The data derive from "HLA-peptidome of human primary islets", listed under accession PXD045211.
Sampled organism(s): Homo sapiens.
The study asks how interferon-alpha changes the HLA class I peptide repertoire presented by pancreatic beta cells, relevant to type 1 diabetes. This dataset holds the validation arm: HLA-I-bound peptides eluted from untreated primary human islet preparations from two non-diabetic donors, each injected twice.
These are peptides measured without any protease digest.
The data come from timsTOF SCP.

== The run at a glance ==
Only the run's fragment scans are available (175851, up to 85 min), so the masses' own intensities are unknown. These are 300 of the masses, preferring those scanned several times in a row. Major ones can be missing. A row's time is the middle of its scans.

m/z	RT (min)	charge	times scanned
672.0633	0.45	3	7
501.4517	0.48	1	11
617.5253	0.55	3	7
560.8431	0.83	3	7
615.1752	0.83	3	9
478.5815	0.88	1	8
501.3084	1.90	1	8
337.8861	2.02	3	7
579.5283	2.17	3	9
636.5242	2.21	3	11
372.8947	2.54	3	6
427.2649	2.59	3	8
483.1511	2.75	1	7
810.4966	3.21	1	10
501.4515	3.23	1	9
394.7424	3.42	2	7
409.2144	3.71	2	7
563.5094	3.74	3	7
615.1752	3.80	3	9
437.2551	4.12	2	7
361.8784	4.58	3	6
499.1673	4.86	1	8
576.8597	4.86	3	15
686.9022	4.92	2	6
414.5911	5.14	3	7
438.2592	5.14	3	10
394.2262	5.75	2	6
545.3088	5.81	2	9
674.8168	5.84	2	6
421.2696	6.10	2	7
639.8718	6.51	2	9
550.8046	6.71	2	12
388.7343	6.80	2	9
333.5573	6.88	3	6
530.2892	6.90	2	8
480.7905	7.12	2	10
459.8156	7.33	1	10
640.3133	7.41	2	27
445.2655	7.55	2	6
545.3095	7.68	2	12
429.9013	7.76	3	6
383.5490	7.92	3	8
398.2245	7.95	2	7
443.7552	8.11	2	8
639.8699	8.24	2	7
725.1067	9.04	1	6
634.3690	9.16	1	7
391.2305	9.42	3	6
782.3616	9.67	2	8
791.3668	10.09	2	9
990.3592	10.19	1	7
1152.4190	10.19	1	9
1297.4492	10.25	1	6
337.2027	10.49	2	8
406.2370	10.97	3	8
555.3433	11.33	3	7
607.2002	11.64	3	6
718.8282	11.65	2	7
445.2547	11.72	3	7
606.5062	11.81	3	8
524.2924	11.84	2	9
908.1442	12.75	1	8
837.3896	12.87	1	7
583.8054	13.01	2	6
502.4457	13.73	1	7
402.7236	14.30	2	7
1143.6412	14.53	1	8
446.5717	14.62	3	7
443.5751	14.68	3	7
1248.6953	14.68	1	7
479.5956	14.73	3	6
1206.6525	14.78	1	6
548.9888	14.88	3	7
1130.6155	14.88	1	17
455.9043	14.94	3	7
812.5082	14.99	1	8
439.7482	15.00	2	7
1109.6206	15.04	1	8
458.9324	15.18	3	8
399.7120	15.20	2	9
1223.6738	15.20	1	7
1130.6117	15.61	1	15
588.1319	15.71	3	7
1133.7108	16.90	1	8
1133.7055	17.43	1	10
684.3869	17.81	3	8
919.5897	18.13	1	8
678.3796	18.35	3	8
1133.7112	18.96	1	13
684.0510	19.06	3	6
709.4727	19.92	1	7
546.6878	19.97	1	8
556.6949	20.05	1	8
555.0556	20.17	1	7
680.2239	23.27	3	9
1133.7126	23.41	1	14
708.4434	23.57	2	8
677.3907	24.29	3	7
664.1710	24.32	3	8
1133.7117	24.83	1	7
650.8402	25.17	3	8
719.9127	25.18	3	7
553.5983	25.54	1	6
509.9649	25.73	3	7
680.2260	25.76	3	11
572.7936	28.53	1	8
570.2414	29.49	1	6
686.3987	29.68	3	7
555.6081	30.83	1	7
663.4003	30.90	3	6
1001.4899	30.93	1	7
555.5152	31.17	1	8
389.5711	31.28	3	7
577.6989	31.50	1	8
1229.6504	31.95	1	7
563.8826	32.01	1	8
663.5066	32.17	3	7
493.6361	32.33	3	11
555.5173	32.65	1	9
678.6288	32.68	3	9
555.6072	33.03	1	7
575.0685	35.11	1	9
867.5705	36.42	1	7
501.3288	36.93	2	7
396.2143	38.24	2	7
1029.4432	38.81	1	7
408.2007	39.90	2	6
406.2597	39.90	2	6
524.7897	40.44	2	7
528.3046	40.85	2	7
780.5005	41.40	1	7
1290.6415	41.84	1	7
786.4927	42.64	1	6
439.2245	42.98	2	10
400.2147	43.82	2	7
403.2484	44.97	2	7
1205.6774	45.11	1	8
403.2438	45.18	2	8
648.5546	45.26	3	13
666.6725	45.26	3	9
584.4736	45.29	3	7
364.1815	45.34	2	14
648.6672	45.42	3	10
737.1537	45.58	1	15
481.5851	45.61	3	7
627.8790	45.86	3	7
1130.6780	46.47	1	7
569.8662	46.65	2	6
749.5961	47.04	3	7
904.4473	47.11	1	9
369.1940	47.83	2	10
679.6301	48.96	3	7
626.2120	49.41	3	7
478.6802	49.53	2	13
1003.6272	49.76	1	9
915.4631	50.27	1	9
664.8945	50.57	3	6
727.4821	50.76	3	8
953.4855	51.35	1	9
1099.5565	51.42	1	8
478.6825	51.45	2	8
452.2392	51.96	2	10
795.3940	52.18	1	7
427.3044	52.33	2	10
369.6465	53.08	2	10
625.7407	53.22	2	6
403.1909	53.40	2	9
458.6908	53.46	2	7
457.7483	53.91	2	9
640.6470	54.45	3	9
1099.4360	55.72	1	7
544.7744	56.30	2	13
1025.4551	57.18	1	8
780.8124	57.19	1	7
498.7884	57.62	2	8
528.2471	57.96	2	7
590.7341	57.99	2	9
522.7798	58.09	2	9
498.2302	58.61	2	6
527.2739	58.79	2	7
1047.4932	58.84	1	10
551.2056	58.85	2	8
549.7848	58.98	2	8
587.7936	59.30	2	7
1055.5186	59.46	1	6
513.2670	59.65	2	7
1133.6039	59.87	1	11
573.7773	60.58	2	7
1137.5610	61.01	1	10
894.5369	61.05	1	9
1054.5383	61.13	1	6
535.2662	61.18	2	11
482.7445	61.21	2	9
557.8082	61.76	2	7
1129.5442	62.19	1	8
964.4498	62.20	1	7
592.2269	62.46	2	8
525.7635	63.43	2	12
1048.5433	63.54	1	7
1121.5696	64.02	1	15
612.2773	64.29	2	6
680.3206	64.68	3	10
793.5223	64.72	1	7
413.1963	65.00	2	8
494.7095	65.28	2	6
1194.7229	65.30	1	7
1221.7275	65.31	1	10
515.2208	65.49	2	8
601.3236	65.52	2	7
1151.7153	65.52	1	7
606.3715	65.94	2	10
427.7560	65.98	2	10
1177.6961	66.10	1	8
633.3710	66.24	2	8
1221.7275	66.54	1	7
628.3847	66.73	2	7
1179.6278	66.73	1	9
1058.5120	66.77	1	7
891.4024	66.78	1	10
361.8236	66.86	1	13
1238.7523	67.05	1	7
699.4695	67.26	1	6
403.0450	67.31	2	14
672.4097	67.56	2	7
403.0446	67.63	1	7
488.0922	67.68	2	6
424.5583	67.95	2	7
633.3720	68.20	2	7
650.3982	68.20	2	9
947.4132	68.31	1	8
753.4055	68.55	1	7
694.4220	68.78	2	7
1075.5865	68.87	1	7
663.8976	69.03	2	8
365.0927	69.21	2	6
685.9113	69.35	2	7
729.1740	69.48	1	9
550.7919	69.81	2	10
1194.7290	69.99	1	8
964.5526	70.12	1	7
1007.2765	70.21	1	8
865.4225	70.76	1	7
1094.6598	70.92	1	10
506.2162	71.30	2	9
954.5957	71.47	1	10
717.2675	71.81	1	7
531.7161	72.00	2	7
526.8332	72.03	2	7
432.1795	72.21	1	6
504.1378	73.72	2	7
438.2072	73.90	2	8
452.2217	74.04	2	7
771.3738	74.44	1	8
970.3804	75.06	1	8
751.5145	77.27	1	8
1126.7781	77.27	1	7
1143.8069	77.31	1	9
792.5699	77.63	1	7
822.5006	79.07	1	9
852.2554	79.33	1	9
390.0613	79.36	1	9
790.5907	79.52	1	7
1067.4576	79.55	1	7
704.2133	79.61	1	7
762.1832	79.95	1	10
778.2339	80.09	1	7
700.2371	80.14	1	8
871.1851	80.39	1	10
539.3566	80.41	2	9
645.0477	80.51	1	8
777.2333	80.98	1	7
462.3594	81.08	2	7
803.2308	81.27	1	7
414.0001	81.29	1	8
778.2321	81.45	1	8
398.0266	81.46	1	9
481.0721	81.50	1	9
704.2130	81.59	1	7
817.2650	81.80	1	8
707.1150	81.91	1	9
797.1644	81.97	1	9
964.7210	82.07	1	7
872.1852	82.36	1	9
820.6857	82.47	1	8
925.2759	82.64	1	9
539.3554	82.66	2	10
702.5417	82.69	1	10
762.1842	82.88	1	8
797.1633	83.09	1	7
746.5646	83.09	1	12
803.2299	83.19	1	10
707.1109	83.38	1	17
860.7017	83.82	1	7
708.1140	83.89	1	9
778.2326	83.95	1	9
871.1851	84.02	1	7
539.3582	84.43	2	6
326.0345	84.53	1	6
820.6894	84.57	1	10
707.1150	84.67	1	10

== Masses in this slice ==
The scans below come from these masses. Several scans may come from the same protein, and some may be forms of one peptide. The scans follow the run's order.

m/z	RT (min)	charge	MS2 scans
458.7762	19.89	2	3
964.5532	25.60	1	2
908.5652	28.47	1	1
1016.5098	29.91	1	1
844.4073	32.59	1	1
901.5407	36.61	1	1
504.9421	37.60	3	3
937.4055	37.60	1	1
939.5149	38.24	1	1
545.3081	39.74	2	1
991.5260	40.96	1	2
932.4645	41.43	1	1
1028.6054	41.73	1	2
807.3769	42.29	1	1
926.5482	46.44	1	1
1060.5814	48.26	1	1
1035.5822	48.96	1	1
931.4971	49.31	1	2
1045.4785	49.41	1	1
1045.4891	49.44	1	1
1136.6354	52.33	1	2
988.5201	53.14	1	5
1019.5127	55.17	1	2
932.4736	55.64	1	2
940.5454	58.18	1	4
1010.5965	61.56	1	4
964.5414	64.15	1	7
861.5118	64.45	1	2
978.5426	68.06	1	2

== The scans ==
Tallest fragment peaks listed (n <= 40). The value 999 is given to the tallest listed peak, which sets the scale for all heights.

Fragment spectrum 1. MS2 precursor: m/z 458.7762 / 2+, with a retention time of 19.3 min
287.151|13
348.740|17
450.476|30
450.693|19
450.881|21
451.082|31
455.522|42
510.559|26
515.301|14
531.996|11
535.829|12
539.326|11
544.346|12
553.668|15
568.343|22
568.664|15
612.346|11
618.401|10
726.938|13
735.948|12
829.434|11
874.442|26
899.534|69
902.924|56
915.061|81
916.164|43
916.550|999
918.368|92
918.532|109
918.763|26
Peak labels: none
Match: no confident match

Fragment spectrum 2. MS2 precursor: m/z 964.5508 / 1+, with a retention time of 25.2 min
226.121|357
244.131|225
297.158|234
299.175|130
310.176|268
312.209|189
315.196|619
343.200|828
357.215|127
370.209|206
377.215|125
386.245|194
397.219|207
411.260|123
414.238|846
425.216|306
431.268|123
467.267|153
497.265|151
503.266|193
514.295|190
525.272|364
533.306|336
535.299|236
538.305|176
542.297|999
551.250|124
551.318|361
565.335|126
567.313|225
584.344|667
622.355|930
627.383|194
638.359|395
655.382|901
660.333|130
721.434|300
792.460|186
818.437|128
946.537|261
Peak labels: y_2 310.176; y_4 551.318; y_5 622.355; y_6 721.434; y_7 792.460; b_3 244.131; b_4 343.200; b_5 414.238; b_6 542.297; b_7 655.382; b_8 818.437; y_4-H2O 533.306; b_6-NH3 525.272; b_7-NH3 638.359; a_5 386.245; a_6 514.295; a_7 627.383; parent-H2O 946.537; VAQ internal 299.175; AVAQ internal 370.209
Match: ATAVAQLYK
Confidence: high

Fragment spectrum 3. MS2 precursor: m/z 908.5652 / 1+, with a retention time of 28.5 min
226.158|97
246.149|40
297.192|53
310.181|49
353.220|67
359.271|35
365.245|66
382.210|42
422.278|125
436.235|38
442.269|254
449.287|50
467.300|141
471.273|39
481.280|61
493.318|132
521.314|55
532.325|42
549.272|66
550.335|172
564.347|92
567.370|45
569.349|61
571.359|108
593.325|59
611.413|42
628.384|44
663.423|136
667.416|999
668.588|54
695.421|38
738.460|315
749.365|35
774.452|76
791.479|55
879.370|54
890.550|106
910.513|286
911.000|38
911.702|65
Peak labels: y_2 246.149; y_4 442.269; y_6 667.416; y_7 738.460; b_5 467.300; b_6 564.347; b_7 663.423; b_8 791.479; b_5-H2O 449.287; b_8-NH3 774.452; parent-H2O 890.550; PK internal 226.158; APK internal 297.192; PKPV internal 422.278; PKPVQ internal 550.335
Match: GLAPKPVQV
Confidence: high

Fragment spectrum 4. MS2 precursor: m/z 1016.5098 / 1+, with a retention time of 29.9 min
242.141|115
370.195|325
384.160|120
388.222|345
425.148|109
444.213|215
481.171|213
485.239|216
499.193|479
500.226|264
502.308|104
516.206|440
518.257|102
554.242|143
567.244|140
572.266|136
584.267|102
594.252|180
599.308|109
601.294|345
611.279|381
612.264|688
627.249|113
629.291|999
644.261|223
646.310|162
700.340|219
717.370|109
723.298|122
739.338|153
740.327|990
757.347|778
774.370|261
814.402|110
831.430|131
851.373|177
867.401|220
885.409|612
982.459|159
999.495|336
Peak labels: y_3 388.222; y_6 717.370; y_7 831.430; b_5 516.206; b_6 629.291; b_7 757.347; b_8 885.409; y_5-NH3 599.308; y_6-NH3 700.340; y_7-NH3 814.402; b_4-NH3 384.160; b_5-NH3 499.193; b_6-H2O 611.279; b_6-NH3 612.264; b_7-H2O 739.338; b_7-NH3 740.327; b_8-H2O 867.401; a_6 601.294; parent-NH3 999.495; NTDI internal 444.213; DIQQ internal 485.239
Match: GQNTDIQQI
Confidence: high

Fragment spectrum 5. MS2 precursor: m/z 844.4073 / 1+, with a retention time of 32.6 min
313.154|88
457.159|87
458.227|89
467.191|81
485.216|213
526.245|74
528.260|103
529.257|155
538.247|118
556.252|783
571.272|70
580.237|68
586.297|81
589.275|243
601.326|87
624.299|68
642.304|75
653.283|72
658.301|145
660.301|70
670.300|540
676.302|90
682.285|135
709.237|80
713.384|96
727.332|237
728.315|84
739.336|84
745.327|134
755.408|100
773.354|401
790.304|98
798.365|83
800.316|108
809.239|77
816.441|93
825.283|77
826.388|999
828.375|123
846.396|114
Peak labels: y_6 589.275; y_7 676.302; y_8 773.354; b_4 313.154; b_6 556.252; b_7 670.300; b_8 727.332; y_7-H2O 658.301; b_6-H2O 538.247; b_7-NH3 653.283; a_6 528.260; a_7 642.304; parent-H2O 826.388; PSGGW internal 485.216
Match: APSGGWNGV
Confidence: high

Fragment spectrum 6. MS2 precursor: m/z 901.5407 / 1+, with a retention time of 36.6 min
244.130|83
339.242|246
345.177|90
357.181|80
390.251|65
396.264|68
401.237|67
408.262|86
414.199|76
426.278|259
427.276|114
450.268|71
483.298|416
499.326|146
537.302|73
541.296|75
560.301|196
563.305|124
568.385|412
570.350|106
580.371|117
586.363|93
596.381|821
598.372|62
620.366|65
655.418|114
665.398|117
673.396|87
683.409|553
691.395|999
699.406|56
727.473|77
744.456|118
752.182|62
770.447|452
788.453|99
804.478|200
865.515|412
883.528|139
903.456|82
Peak labels: y_6 563.305; y_7 691.395; y_8 804.478; b_3 339.242; b_4 426.278; b_5 483.298; b_6 596.381; b_7 683.409; b_8 770.447; y_4-H2O 401.237; y_7-H2O 673.396; b_4-H2O 408.262; b_7-H2O 665.398; a_6 568.385; a_7 655.418; parent-H2O 883.528; SGLS internal 345.177; b_4 isotope 427.276
Match: PLKSGLSSL
Confidence: high

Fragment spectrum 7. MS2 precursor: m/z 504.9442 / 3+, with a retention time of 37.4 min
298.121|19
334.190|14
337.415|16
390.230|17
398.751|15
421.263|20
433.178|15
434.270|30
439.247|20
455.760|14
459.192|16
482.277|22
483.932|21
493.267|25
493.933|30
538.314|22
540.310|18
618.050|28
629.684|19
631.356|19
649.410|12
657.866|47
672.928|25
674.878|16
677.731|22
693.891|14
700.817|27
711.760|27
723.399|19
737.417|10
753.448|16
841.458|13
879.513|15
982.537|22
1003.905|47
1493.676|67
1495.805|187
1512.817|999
Peak labels: none
Match: no peptide assigned

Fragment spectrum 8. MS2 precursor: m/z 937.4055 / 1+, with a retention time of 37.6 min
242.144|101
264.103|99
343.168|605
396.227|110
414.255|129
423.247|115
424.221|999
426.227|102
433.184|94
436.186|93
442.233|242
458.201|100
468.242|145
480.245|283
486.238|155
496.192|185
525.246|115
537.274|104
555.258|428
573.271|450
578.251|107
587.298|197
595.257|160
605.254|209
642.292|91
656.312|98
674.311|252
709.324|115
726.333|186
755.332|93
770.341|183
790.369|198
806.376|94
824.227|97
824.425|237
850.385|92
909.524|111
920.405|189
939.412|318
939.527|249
Peak labels: y_2 264.103; y_4 496.192; y_5 595.257; y_8 850.385; b_4 343.168; b_5 442.233; b_6 573.271; b_7 674.311; b_5-H2O 424.221; b_6-H2O 555.258; b_7-H2O 656.312; b_8-H2O 770.341; parent-NH3 920.405; PASVM internal 486.238; PASVMT internal 587.298
Match: SPASVMTNM
Confidence: fairly high

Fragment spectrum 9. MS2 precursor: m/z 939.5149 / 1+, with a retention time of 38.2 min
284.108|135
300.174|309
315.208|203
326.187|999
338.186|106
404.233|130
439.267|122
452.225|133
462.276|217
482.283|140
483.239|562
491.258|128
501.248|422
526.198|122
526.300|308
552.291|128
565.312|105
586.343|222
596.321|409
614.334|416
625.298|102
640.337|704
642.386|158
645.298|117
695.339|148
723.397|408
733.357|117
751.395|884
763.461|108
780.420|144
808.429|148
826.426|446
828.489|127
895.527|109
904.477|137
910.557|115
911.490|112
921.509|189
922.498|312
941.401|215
Peak labels: y_3 326.187; y_4 439.267; y_5 526.300; y_6 640.337; y_7 826.426; b_2 300.174; b_4 501.248; b_5 614.334; b_6 751.395; b_7 808.429; b_4-H2O 483.239; b_5-H2O 596.321; a_5 586.343; a_6 723.397; a_7 780.420; parent-H2O 921.509; parent-NH3 922.498; SIH internal 338.186; NSIH internal 452.225
Match: LWNSIHGL
Confidence: high

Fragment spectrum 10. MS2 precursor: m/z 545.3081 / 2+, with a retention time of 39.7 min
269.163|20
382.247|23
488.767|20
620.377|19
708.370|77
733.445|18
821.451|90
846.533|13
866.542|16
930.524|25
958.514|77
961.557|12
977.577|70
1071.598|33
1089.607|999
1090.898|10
Peak labels: none
Match: no confident match

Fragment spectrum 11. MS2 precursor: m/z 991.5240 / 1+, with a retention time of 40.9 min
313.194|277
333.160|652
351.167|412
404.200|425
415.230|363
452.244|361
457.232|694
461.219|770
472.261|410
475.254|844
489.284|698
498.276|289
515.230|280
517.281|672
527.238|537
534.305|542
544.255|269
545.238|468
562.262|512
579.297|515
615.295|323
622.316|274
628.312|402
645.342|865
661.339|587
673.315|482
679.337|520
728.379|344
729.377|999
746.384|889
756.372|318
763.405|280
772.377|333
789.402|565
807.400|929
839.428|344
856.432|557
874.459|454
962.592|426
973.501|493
Peak labels: y_4 475.254; y_5 622.316; y_6 679.337; y_7 807.400; b_3 313.194; b_5 517.281; b_6 645.342; b_7 746.384; b_8 874.459; y_4-H2O 457.232; y_6-H2O 661.339; y_7-H2O 789.402; b_6-NH3 628.312; b_7-H2O 728.379; b_7-NH3 729.377; b_8-H2O 856.432; a_5 489.284; parent-H2O 973.501; QGF internal 333.160; QGFQ internal 461.219
Match: ALQGFQTQV
Confidence: high

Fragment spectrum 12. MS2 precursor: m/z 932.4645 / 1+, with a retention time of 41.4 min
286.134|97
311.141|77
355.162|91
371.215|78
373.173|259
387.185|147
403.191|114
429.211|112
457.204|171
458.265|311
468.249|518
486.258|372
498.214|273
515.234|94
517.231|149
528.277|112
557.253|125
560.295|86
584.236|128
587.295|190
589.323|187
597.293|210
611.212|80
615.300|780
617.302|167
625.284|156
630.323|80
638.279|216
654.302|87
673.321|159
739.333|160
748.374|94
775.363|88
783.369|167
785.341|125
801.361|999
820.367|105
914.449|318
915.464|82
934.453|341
Peak labels: y_5 560.295; y_7 748.374; b_4 373.173; b_5 486.258; b_6 615.300; b_8 801.361; b_4-H2O 355.162; b_5-H2O 468.249; b_6-H2O 597.293; a_5 458.265; parent-H2O 914.449; SLEG internal 387.185; parent-H2O isotope 915.464
Match: SPTSLEGEL
Confidence: high

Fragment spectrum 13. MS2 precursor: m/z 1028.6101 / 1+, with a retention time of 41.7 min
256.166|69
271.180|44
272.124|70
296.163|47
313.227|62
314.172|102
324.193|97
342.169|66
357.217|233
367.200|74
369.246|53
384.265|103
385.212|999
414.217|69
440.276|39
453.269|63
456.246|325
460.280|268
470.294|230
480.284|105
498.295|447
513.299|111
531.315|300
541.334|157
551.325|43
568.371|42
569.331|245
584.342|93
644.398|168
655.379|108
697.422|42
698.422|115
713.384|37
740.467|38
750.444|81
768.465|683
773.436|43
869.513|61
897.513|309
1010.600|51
Peak labels: y_4 460.280; y_5 531.315; y_6 644.398; y_7 773.436; b_3 256.166; b_4 385.212; b_5 498.295; b_6 569.331; b_7 697.422; b_8 768.465; b_9 897.513; y_3-H2O 314.172; y_5-H2O 513.299; b_5-H2O 480.284; b_6-H2O 551.325; b_8-H2O 750.444; a_4 357.217; a_5 470.294; a_6 541.334; a_8 740.467; a_9 869.513; parent-H2O 1010.600; AKA internal 271.180; IAK internal 313.227; IAKA internal 384.265
Match: ALAEIAKAEL
Confidence: high

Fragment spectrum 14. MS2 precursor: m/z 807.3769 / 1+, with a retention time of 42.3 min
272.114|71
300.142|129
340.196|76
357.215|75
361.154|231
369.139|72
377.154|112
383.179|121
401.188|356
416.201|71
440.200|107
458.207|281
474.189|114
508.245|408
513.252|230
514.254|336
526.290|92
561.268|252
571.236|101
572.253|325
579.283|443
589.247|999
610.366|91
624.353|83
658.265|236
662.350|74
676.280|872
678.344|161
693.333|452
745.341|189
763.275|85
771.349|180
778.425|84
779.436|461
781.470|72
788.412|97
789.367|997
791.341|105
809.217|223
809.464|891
Peak labels: y_5 508.245; y_6 579.283; b_3 300.142; b_4 401.188; b_5 458.207; b_6 589.247; b_7 676.280; y_6-H2O 561.268; b_4-H2O 383.179; b_5-H2O 440.200; b_6-H2O 571.236; b_7-H2O 658.265; parent-H2O 789.367; MATG internal 361.154; TGMS internal 377.154
Match: PMATGMSL
Confidence: high

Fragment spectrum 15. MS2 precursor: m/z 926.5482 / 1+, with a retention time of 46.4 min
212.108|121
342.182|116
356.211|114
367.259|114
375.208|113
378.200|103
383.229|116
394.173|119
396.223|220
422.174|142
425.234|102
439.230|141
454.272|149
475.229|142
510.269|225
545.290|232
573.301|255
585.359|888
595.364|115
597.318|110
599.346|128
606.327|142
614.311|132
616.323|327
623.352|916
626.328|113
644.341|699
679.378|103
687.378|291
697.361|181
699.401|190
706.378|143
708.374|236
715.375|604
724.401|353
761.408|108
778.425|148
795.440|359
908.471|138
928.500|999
Peak labels: y_6 585.359; y_7 699.401; b_3 342.182; b_4 439.230; b_5 510.269; b_6 623.352; b_7 724.401; b_8 795.440; b_6-NH3 606.327; b_7-H2O 706.378; a_6 595.364; PALT internal 383.229; NPAL internal 396.223; PALTA internal 454.272
Match: VQNPALTAL
Confidence: high

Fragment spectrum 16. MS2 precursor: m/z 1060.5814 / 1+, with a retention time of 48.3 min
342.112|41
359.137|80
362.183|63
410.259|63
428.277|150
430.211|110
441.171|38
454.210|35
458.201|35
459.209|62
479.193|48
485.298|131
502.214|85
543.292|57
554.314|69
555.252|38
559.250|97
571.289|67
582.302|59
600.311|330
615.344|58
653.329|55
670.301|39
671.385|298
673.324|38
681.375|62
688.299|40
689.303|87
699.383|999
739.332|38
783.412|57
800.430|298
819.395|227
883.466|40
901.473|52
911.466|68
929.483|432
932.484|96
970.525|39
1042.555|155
Peak labels: y_3 362.183; y_7 819.395; y_8 932.484; b_3 428.277; b_4 485.298; b_5 600.311; b_6 699.383; b_7 800.430; b_8 929.483; b_5-H2O 582.302; b_6-H2O 681.375; b_7-NH3 783.412; b_8-H2O 911.466; a_6 671.385; a_8 901.473; parent-H2O 1042.555; WGD internal 359.137; WGDV internal 458.201
Match: KLWGDVTEI
Confidence: high

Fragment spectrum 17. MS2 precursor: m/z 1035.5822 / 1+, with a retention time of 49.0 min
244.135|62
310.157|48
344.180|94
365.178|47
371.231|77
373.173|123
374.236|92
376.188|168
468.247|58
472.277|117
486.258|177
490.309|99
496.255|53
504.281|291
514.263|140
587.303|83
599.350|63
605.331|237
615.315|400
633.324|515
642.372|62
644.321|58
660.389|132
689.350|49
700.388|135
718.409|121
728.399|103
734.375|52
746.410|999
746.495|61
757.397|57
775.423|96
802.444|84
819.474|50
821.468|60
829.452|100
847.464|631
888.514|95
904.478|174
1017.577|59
Peak labels: y_6 660.389; y_7 775.423; y_8 888.514; b_3 376.188; b_4 504.281; b_5 633.324; b_6 746.410; b_7 847.464; b_8 904.478; y_6-H2O 642.372; b_5-H2O 615.315; b_6-H2O 728.399; b_7-H2O 829.452; a_5 605.331; a_6 718.409; a_7 819.474; parent-H2O 1017.577; ELT internal 344.180; KEL internal 371.231; DKE internal 373.173; KELT internal 472.277; LDKE internal 486.258
Match: FLDKELTGL
Confidence: high

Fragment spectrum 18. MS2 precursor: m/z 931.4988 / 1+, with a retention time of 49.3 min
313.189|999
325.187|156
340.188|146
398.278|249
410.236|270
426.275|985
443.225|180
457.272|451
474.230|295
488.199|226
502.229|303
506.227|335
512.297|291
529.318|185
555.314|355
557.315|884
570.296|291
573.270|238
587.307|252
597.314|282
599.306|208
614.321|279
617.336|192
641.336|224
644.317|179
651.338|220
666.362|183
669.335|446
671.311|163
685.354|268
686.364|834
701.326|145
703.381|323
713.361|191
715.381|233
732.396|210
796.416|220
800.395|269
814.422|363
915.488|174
Peak labels: y_4 506.227; y_6 732.396; b_3 313.189; b_4 426.275; b_5 557.315; b_6 686.364; b_7 814.422; y_6-NH3 715.381; b_6-NH3 669.335; b_7-H2O 796.416; a_4 398.278; a_5 529.318; LMEQ internal 502.229
Match: AQLLMEQV
Confidence: high

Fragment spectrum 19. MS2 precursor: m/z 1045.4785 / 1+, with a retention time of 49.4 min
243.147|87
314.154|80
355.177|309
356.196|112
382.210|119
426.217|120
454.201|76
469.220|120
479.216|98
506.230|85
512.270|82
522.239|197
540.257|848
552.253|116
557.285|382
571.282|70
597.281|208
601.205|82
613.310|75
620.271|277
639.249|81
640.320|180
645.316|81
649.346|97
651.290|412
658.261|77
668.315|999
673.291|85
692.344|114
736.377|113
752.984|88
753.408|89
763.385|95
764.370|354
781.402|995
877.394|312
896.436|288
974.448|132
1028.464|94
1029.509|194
Peak labels: y_4 506.230; y_5 620.271; y_7 877.394; y_8 974.448; b_3 355.177; b_4 426.217; b_5 540.257; b_6 668.315; b_7 781.402; b_8 896.436; y_6-H2O 673.291; b_5-H2O 522.239; b_6-NH3 651.290; b_7-H2O 763.385; b_7-NH3 764.370; a_5 512.270; a_6 640.320; a_7 753.408; parent-NH3 1028.464; NQI internal 356.196; PWAN internal 469.220; PWANQ internal 597.281
Match: APWANQIDM
Confidence: high

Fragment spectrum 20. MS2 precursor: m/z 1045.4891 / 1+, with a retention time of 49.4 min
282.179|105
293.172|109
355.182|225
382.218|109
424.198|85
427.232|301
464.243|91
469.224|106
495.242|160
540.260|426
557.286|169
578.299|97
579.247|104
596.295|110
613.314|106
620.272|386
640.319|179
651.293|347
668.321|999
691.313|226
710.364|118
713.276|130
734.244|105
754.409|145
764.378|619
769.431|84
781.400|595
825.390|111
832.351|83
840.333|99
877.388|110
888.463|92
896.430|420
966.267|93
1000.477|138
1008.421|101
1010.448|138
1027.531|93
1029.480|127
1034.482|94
Same precursor as scan 19 and at about the same time. Shared peaks include scan 19's b_3, b_5, b_6, b_7, b_8, y_5 and y_7.
Peak labels: y_5 620.272; y_6 691.313; y_7 877.388; b_3 355.182; b_5 540.260; b_6 668.321; b_7 781.400; b_8 896.430; b_6-NH3 651.293; b_7-NH3 764.378; a_6 640.319; ANQI internal 427.232; PWAN internal 469.224; PWANQI internal 710.364
Match: APWANQIDM
Confidence: high

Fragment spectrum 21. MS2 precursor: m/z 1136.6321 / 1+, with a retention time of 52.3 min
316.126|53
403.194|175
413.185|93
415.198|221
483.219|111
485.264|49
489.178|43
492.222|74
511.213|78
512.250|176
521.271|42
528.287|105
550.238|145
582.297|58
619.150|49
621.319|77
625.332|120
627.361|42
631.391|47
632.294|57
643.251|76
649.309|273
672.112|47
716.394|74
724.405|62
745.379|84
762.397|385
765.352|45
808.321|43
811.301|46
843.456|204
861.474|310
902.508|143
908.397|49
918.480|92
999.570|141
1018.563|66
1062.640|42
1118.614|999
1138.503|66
Peak labels: y_7 716.394; y_8 902.508; y_9 999.570; b_4 550.238; b_5 649.309; b_6 762.397; b_7 861.474; b_8 918.480; b_7-H2O 843.456; a_5 621.319; parent-H2O 1118.614; WE internal 316.126; PWE internal 413.185; WEV internal 415.198; PWEV internal 512.250; WEVI internal 528.287; PWEVI internal 625.332; PWEVIV internal 724.405
Match: HPWEVIVGTV
Confidence: high

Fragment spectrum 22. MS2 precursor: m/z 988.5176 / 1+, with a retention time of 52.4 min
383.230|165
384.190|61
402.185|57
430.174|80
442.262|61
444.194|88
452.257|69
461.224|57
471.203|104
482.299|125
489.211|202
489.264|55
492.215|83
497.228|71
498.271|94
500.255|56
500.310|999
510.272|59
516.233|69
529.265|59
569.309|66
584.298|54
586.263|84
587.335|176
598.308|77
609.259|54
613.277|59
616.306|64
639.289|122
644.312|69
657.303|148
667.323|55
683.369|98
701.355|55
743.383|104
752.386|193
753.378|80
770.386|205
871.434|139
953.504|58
Peak labels: y_5 500.310; b_4 489.211; b_5 586.263; b_6 657.303; b_7 770.386; b_8 871.434; y_5-H2O 482.299; b_4-H2O 471.203; b_6-H2O 639.289; PALT internal 383.230; QWS internal 402.185
Match: SQWSPALTV
Confidence: high

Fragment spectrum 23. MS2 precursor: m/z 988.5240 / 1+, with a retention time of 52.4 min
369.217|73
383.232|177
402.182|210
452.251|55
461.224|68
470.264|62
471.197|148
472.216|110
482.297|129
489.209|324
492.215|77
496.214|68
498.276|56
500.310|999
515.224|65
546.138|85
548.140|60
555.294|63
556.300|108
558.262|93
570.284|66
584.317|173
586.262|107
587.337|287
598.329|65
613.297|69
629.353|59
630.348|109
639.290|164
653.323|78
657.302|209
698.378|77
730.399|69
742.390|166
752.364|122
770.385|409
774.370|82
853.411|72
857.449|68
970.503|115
Same precursor as scan 22 and at about the same time. The peaks in common include that scan's b_4, b_5, b_6, b_7 and y_5.
Peak labels: y_5 500.310; y_6 587.337; b_3 402.182; b_4 489.209; b_5 586.262; b_6 657.302; b_7 770.385; y_5-H2O 482.297; b_4-H2O 471.197; b_6-H2O 639.290; b_7-H2O 752.364; b_8-H2O 853.411; a_5 558.262; a_7 742.390; parent-H2O 970.503; SPAL internal 369.217; PALT internal 383.232
Match: SQWSPALTV
Confidence: high

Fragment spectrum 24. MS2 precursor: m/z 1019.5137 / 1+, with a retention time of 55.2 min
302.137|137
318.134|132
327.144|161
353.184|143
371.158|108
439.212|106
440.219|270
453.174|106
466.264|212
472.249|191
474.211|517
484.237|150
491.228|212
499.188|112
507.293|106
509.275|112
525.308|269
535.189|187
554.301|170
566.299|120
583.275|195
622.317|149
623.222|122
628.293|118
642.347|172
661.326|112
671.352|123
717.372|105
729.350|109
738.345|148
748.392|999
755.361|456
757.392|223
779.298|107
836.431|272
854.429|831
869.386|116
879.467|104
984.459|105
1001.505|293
Peak labels: y_7 748.392; b_5 440.219; b_8 755.361; b_9 854.429; b_7-H2O 622.317; b_9-H2O 836.431; parent-H2O 1001.505; SDV internal 302.137; PSPA internal 353.184; PSPAL internal 466.264; PALSD internal 484.237
Match: SPSPALSDVF
Confidence: fairly high

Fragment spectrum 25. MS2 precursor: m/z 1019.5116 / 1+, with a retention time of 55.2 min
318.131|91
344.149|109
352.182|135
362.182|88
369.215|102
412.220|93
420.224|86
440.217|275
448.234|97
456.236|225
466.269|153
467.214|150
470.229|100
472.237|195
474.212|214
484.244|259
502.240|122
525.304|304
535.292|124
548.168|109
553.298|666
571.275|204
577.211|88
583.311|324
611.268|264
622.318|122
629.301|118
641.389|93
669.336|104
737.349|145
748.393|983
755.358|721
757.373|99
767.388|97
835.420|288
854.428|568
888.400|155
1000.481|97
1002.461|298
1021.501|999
The same precursor as scan 24 and at about the same time. The peaks in common include that scan's b_5, b_8, b_9 and y_7.
Peak labels: y_4 467.214; y_7 748.393; y_8 835.420; b_5 440.217; b_6 553.298; b_8 755.358; b_9 854.428; b_6-H2O 535.292; b_7-H2O 622.318; b_8-H2O 737.349; a_5 412.220; a_6 525.304; SPAL internal 369.215; PSPAL internal 466.269; PALSD internal 484.244; PALSDV internal 583.311
Match: SPSPALSDVF
Confidence: high

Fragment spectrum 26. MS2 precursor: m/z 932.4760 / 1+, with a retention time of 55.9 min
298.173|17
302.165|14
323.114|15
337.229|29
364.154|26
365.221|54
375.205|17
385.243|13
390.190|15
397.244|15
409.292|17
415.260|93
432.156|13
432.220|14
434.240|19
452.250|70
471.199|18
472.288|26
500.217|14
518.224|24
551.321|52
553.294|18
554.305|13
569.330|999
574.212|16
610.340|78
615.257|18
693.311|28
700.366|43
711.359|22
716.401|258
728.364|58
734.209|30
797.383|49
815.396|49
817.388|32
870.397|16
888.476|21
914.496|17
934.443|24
Peak labels: y_4 415.260; y_5 472.288; y_6 569.330; y_7 716.401; b_3 364.154; b_5 518.224; b_7 728.364; b_8 815.396; y_4-H2O 397.244; y_6-H2O 551.321; b_5-H2O 500.217; b_8-H2O 797.383; a_7 700.366; PLS internal 298.173; PGPL internal 365.221; PGPLS internal 452.250
Match: SEFPGPLSV
Confidence: high

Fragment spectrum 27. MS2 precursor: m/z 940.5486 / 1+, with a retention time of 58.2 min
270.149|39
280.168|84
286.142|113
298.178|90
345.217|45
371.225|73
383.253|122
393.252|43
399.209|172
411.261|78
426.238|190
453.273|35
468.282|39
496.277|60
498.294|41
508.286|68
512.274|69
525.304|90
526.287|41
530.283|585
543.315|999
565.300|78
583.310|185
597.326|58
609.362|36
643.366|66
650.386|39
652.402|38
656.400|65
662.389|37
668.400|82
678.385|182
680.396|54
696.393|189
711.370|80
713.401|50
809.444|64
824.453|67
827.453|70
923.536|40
Peak labels: y_5 530.283; y_6 643.366; y_8 827.453; b_3 298.178; b_4 411.261; b_6 609.362; b_7 680.396; b_8 809.444; y_5-H2O 512.274; b_4-H2O 393.252; b_7-H2O 662.389; a_7 652.402; PTA internal 270.149
Match: LPSLPTAEL
Confidence: high
Further peaks fit a co-eluting peptide: GLDIPTVQV/1 at m/z 941.54, with b_3 286.142; y_3 345.217; b_5 496.277; y_5 543.315; b_6 597.326; y_6 656.400; b_7 696.393; b_8 824.453

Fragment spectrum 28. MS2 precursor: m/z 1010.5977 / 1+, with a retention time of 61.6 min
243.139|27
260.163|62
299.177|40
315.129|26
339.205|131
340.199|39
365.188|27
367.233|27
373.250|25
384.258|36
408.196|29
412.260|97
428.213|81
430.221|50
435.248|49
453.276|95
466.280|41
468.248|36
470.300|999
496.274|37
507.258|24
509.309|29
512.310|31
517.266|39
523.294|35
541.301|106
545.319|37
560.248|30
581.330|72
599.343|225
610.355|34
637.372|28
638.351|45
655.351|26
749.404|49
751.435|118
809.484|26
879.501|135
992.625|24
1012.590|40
Peak labels: y_2 260.163; y_3 373.250; y_4 470.300; y_5 599.343; b_3 299.177; b_4 412.260; b_5 541.301; b_6 638.351; b_7 751.435; b_8 879.501; y_4-NH3 453.276; y_5-H2O 581.330; b_5-H2O 523.294; a_4 384.258; a_6 610.355; IE internal 243.139; PLQ internal 339.205; EPLQ internal 468.248
Match: GQLIEPLQI
Confidence: high

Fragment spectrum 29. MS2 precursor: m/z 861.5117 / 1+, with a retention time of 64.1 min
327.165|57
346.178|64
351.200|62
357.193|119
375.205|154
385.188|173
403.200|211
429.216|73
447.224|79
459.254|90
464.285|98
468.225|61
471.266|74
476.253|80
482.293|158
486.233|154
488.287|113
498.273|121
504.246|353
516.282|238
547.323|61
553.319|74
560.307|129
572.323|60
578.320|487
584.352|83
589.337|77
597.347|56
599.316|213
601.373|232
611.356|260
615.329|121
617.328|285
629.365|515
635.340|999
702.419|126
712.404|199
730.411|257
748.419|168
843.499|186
Peak labels: y_5 578.320; y_6 635.340; y_7 748.419; b_5 482.293; b_6 629.365; b_7 730.411; y_5-H2O 560.307; y_6-H2O 617.328; b_5-H2O 464.285; b_6-H2O 611.356; b_7-H2O 712.404; a_6 601.373; a_7 702.419; parent-H2O 843.499; PTF internal 346.178; GPTF internal 403.200; PTFT internal 447.224
Match: ILGPTFTL
Confidence: high

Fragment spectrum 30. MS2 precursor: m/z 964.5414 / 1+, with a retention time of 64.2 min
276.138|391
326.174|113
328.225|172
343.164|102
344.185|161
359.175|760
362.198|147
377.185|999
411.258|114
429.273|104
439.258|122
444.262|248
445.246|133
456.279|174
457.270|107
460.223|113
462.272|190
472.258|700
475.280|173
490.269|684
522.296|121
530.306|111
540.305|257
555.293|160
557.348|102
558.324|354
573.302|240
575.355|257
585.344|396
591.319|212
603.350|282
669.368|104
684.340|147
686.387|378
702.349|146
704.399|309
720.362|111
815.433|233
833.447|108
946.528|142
Peak labels: y_3 362.198; y_4 475.280; b_2 276.138; b_3 377.185; b_4 490.269; b_5 603.350; b_6 704.399; b_7 833.447; y_3-H2O 344.185; y_4-H2O 457.270; b_4-H2O 472.258; b_5-H2O 585.344; b_6-H2O 686.387; b_7-H2O 815.433; a_4 462.272; a_5 575.355; parent-H2O 946.528; TIL internal 328.225; TILT internal 429.273; QTIL internal 456.279
Match: FQTILTEI
Confidence: high

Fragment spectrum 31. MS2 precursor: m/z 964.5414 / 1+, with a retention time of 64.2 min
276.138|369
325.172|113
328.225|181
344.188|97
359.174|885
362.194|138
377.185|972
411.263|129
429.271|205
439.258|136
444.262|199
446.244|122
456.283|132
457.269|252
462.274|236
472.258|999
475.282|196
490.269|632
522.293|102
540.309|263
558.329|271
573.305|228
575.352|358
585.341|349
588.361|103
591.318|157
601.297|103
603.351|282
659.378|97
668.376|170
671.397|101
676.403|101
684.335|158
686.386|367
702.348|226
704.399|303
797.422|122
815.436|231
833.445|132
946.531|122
The same precursor as scan 30 and at about the same time. Recurring here: scan 30's b_2, b_3, b_4, b_5, b_6, b_7, y_3 and y_4.
Peak labels: y_3 362.194; y_4 475.282; y_5 588.361; b_2 276.138; b_3 377.185; b_4 490.269; b_5 603.351; b_6 704.399; b_7 833.445; y_3-H2O 344.188; y_4-H2O 457.269; y_6-H2O 671.397; b_4-H2O 472.258; b_5-H2O 585.341; b_6-H2O 686.386; b_7-H2O 815.436; a_4 462.274; a_5 575.352; a_6 676.403; parent-H2O 946.531; TIL internal 328.225; TILT internal 429.271; QTIL internal 456.283
Match: FQTILTEI
Confidence: high

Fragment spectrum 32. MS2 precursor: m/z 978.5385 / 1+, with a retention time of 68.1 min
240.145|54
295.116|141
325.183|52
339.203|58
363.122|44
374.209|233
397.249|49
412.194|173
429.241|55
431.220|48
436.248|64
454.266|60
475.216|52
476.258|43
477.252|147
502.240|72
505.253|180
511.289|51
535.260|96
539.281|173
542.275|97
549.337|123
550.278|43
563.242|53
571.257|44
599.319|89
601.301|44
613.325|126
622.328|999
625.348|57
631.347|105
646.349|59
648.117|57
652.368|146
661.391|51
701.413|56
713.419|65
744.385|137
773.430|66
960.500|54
Peak labels: y_3 412.194; y_5 622.328; b_5 454.266; b_4-H2O 339.203; b_5-H2O 436.248; b_6-H2O 549.337; parent-H2O 960.500; PIY internal 374.209; LSVP internal 397.249; PIYM internal 505.253
Match: GLSVPIYMV
Confidence: fairly high

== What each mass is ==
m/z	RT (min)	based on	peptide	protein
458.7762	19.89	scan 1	not assigned	-
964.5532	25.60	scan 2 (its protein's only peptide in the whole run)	ATAVAQLYK	HAPSTR1 (or a close relative) (rests on one peptide)
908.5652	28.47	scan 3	GLAPKPVQV	NBEAL2
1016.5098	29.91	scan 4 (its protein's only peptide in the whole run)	GQNTDIQQI	TGIF1 (rests on one peptide)
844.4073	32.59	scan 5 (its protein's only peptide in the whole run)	APSGGWNGV	MYDGF (rests on one peptide)
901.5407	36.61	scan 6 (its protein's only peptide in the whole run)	PLKSGLSSL	CEP43 (rests on one peptide)
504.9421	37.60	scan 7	not assigned	-
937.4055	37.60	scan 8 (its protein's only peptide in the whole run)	SPASVMTNM	TSC22D1 (rests on one peptide)
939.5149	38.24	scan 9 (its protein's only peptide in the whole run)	LWNSIHGL	NBR1 (rests on one peptide)
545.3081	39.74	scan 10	not assigned	-
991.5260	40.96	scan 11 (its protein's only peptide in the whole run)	ALQGFQTQV	TRIM47 (rests on one peptide)
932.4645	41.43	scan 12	SPTSLEGEL	NBEAL2
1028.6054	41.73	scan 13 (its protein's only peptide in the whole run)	ALAEIAKAEL	SFPQ (rests on one peptide)
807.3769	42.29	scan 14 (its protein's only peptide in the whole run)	PMATGMSL	SEPSECS (rests on one peptide)
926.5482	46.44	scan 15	VQNPALTAL	SREBF2
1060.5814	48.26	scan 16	KLWGDVTEI	SHANK2
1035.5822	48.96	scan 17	FLDKELTGL	HMGCR
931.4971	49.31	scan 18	AQLLMEQV	NBEAL2
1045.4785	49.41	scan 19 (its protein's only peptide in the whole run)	APWANQIDM	RPE (or a close relative) (rests on one peptide)
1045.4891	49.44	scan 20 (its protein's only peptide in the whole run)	APWANQIDM	RPE (or a close relative) (rests on one peptide)
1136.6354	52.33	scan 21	HPWEVIVGTV	HMGCR
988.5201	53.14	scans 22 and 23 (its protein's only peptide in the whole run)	SQWSPALTV	UBE2D4 (or a close relative) (rests on one peptide)
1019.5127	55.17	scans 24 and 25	SPSPALSDVF	SHANK2
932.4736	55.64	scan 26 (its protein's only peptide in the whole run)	SEFPGPLSV	FAM171A1 (rests on one peptide)
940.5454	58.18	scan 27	LPSLPTAEL	NBEAL2
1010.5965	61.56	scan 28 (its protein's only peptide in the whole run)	GQLIEPLQI	MAP2K5 (rests on one peptide)
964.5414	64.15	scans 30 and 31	FQTILTEI	RAB11A
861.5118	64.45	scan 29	ILGPTFTL	HMGCR
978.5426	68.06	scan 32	GLSVPIYMV	VPS26C

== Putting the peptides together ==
- Scans 3, 12, 18 and 27: 4 peptides of Neurobeachin-like protein 2 (NBEAL2, Q6ZNJ1). These scans cover residues 459-467, 795-803, 1000-1007 and 2540-2548 of its 2754 residues.
- Scans 16, 24 and 25: 2 peptides of SH3 and multiple ankyrin repeat domains protein 2 (SHANK2, Q9UPX8). These scans cover residues 1603-1611 and 1732-1741 of its 1849 residues.
- Scans 17, 21 and 29: 3 peptides of 3-hydroxy-3-methylglutaryl-coenzyme A reductase (HMGCR, P04035). These scans cover residues 16-25, 113-121 and 163-170 of its 888 residues.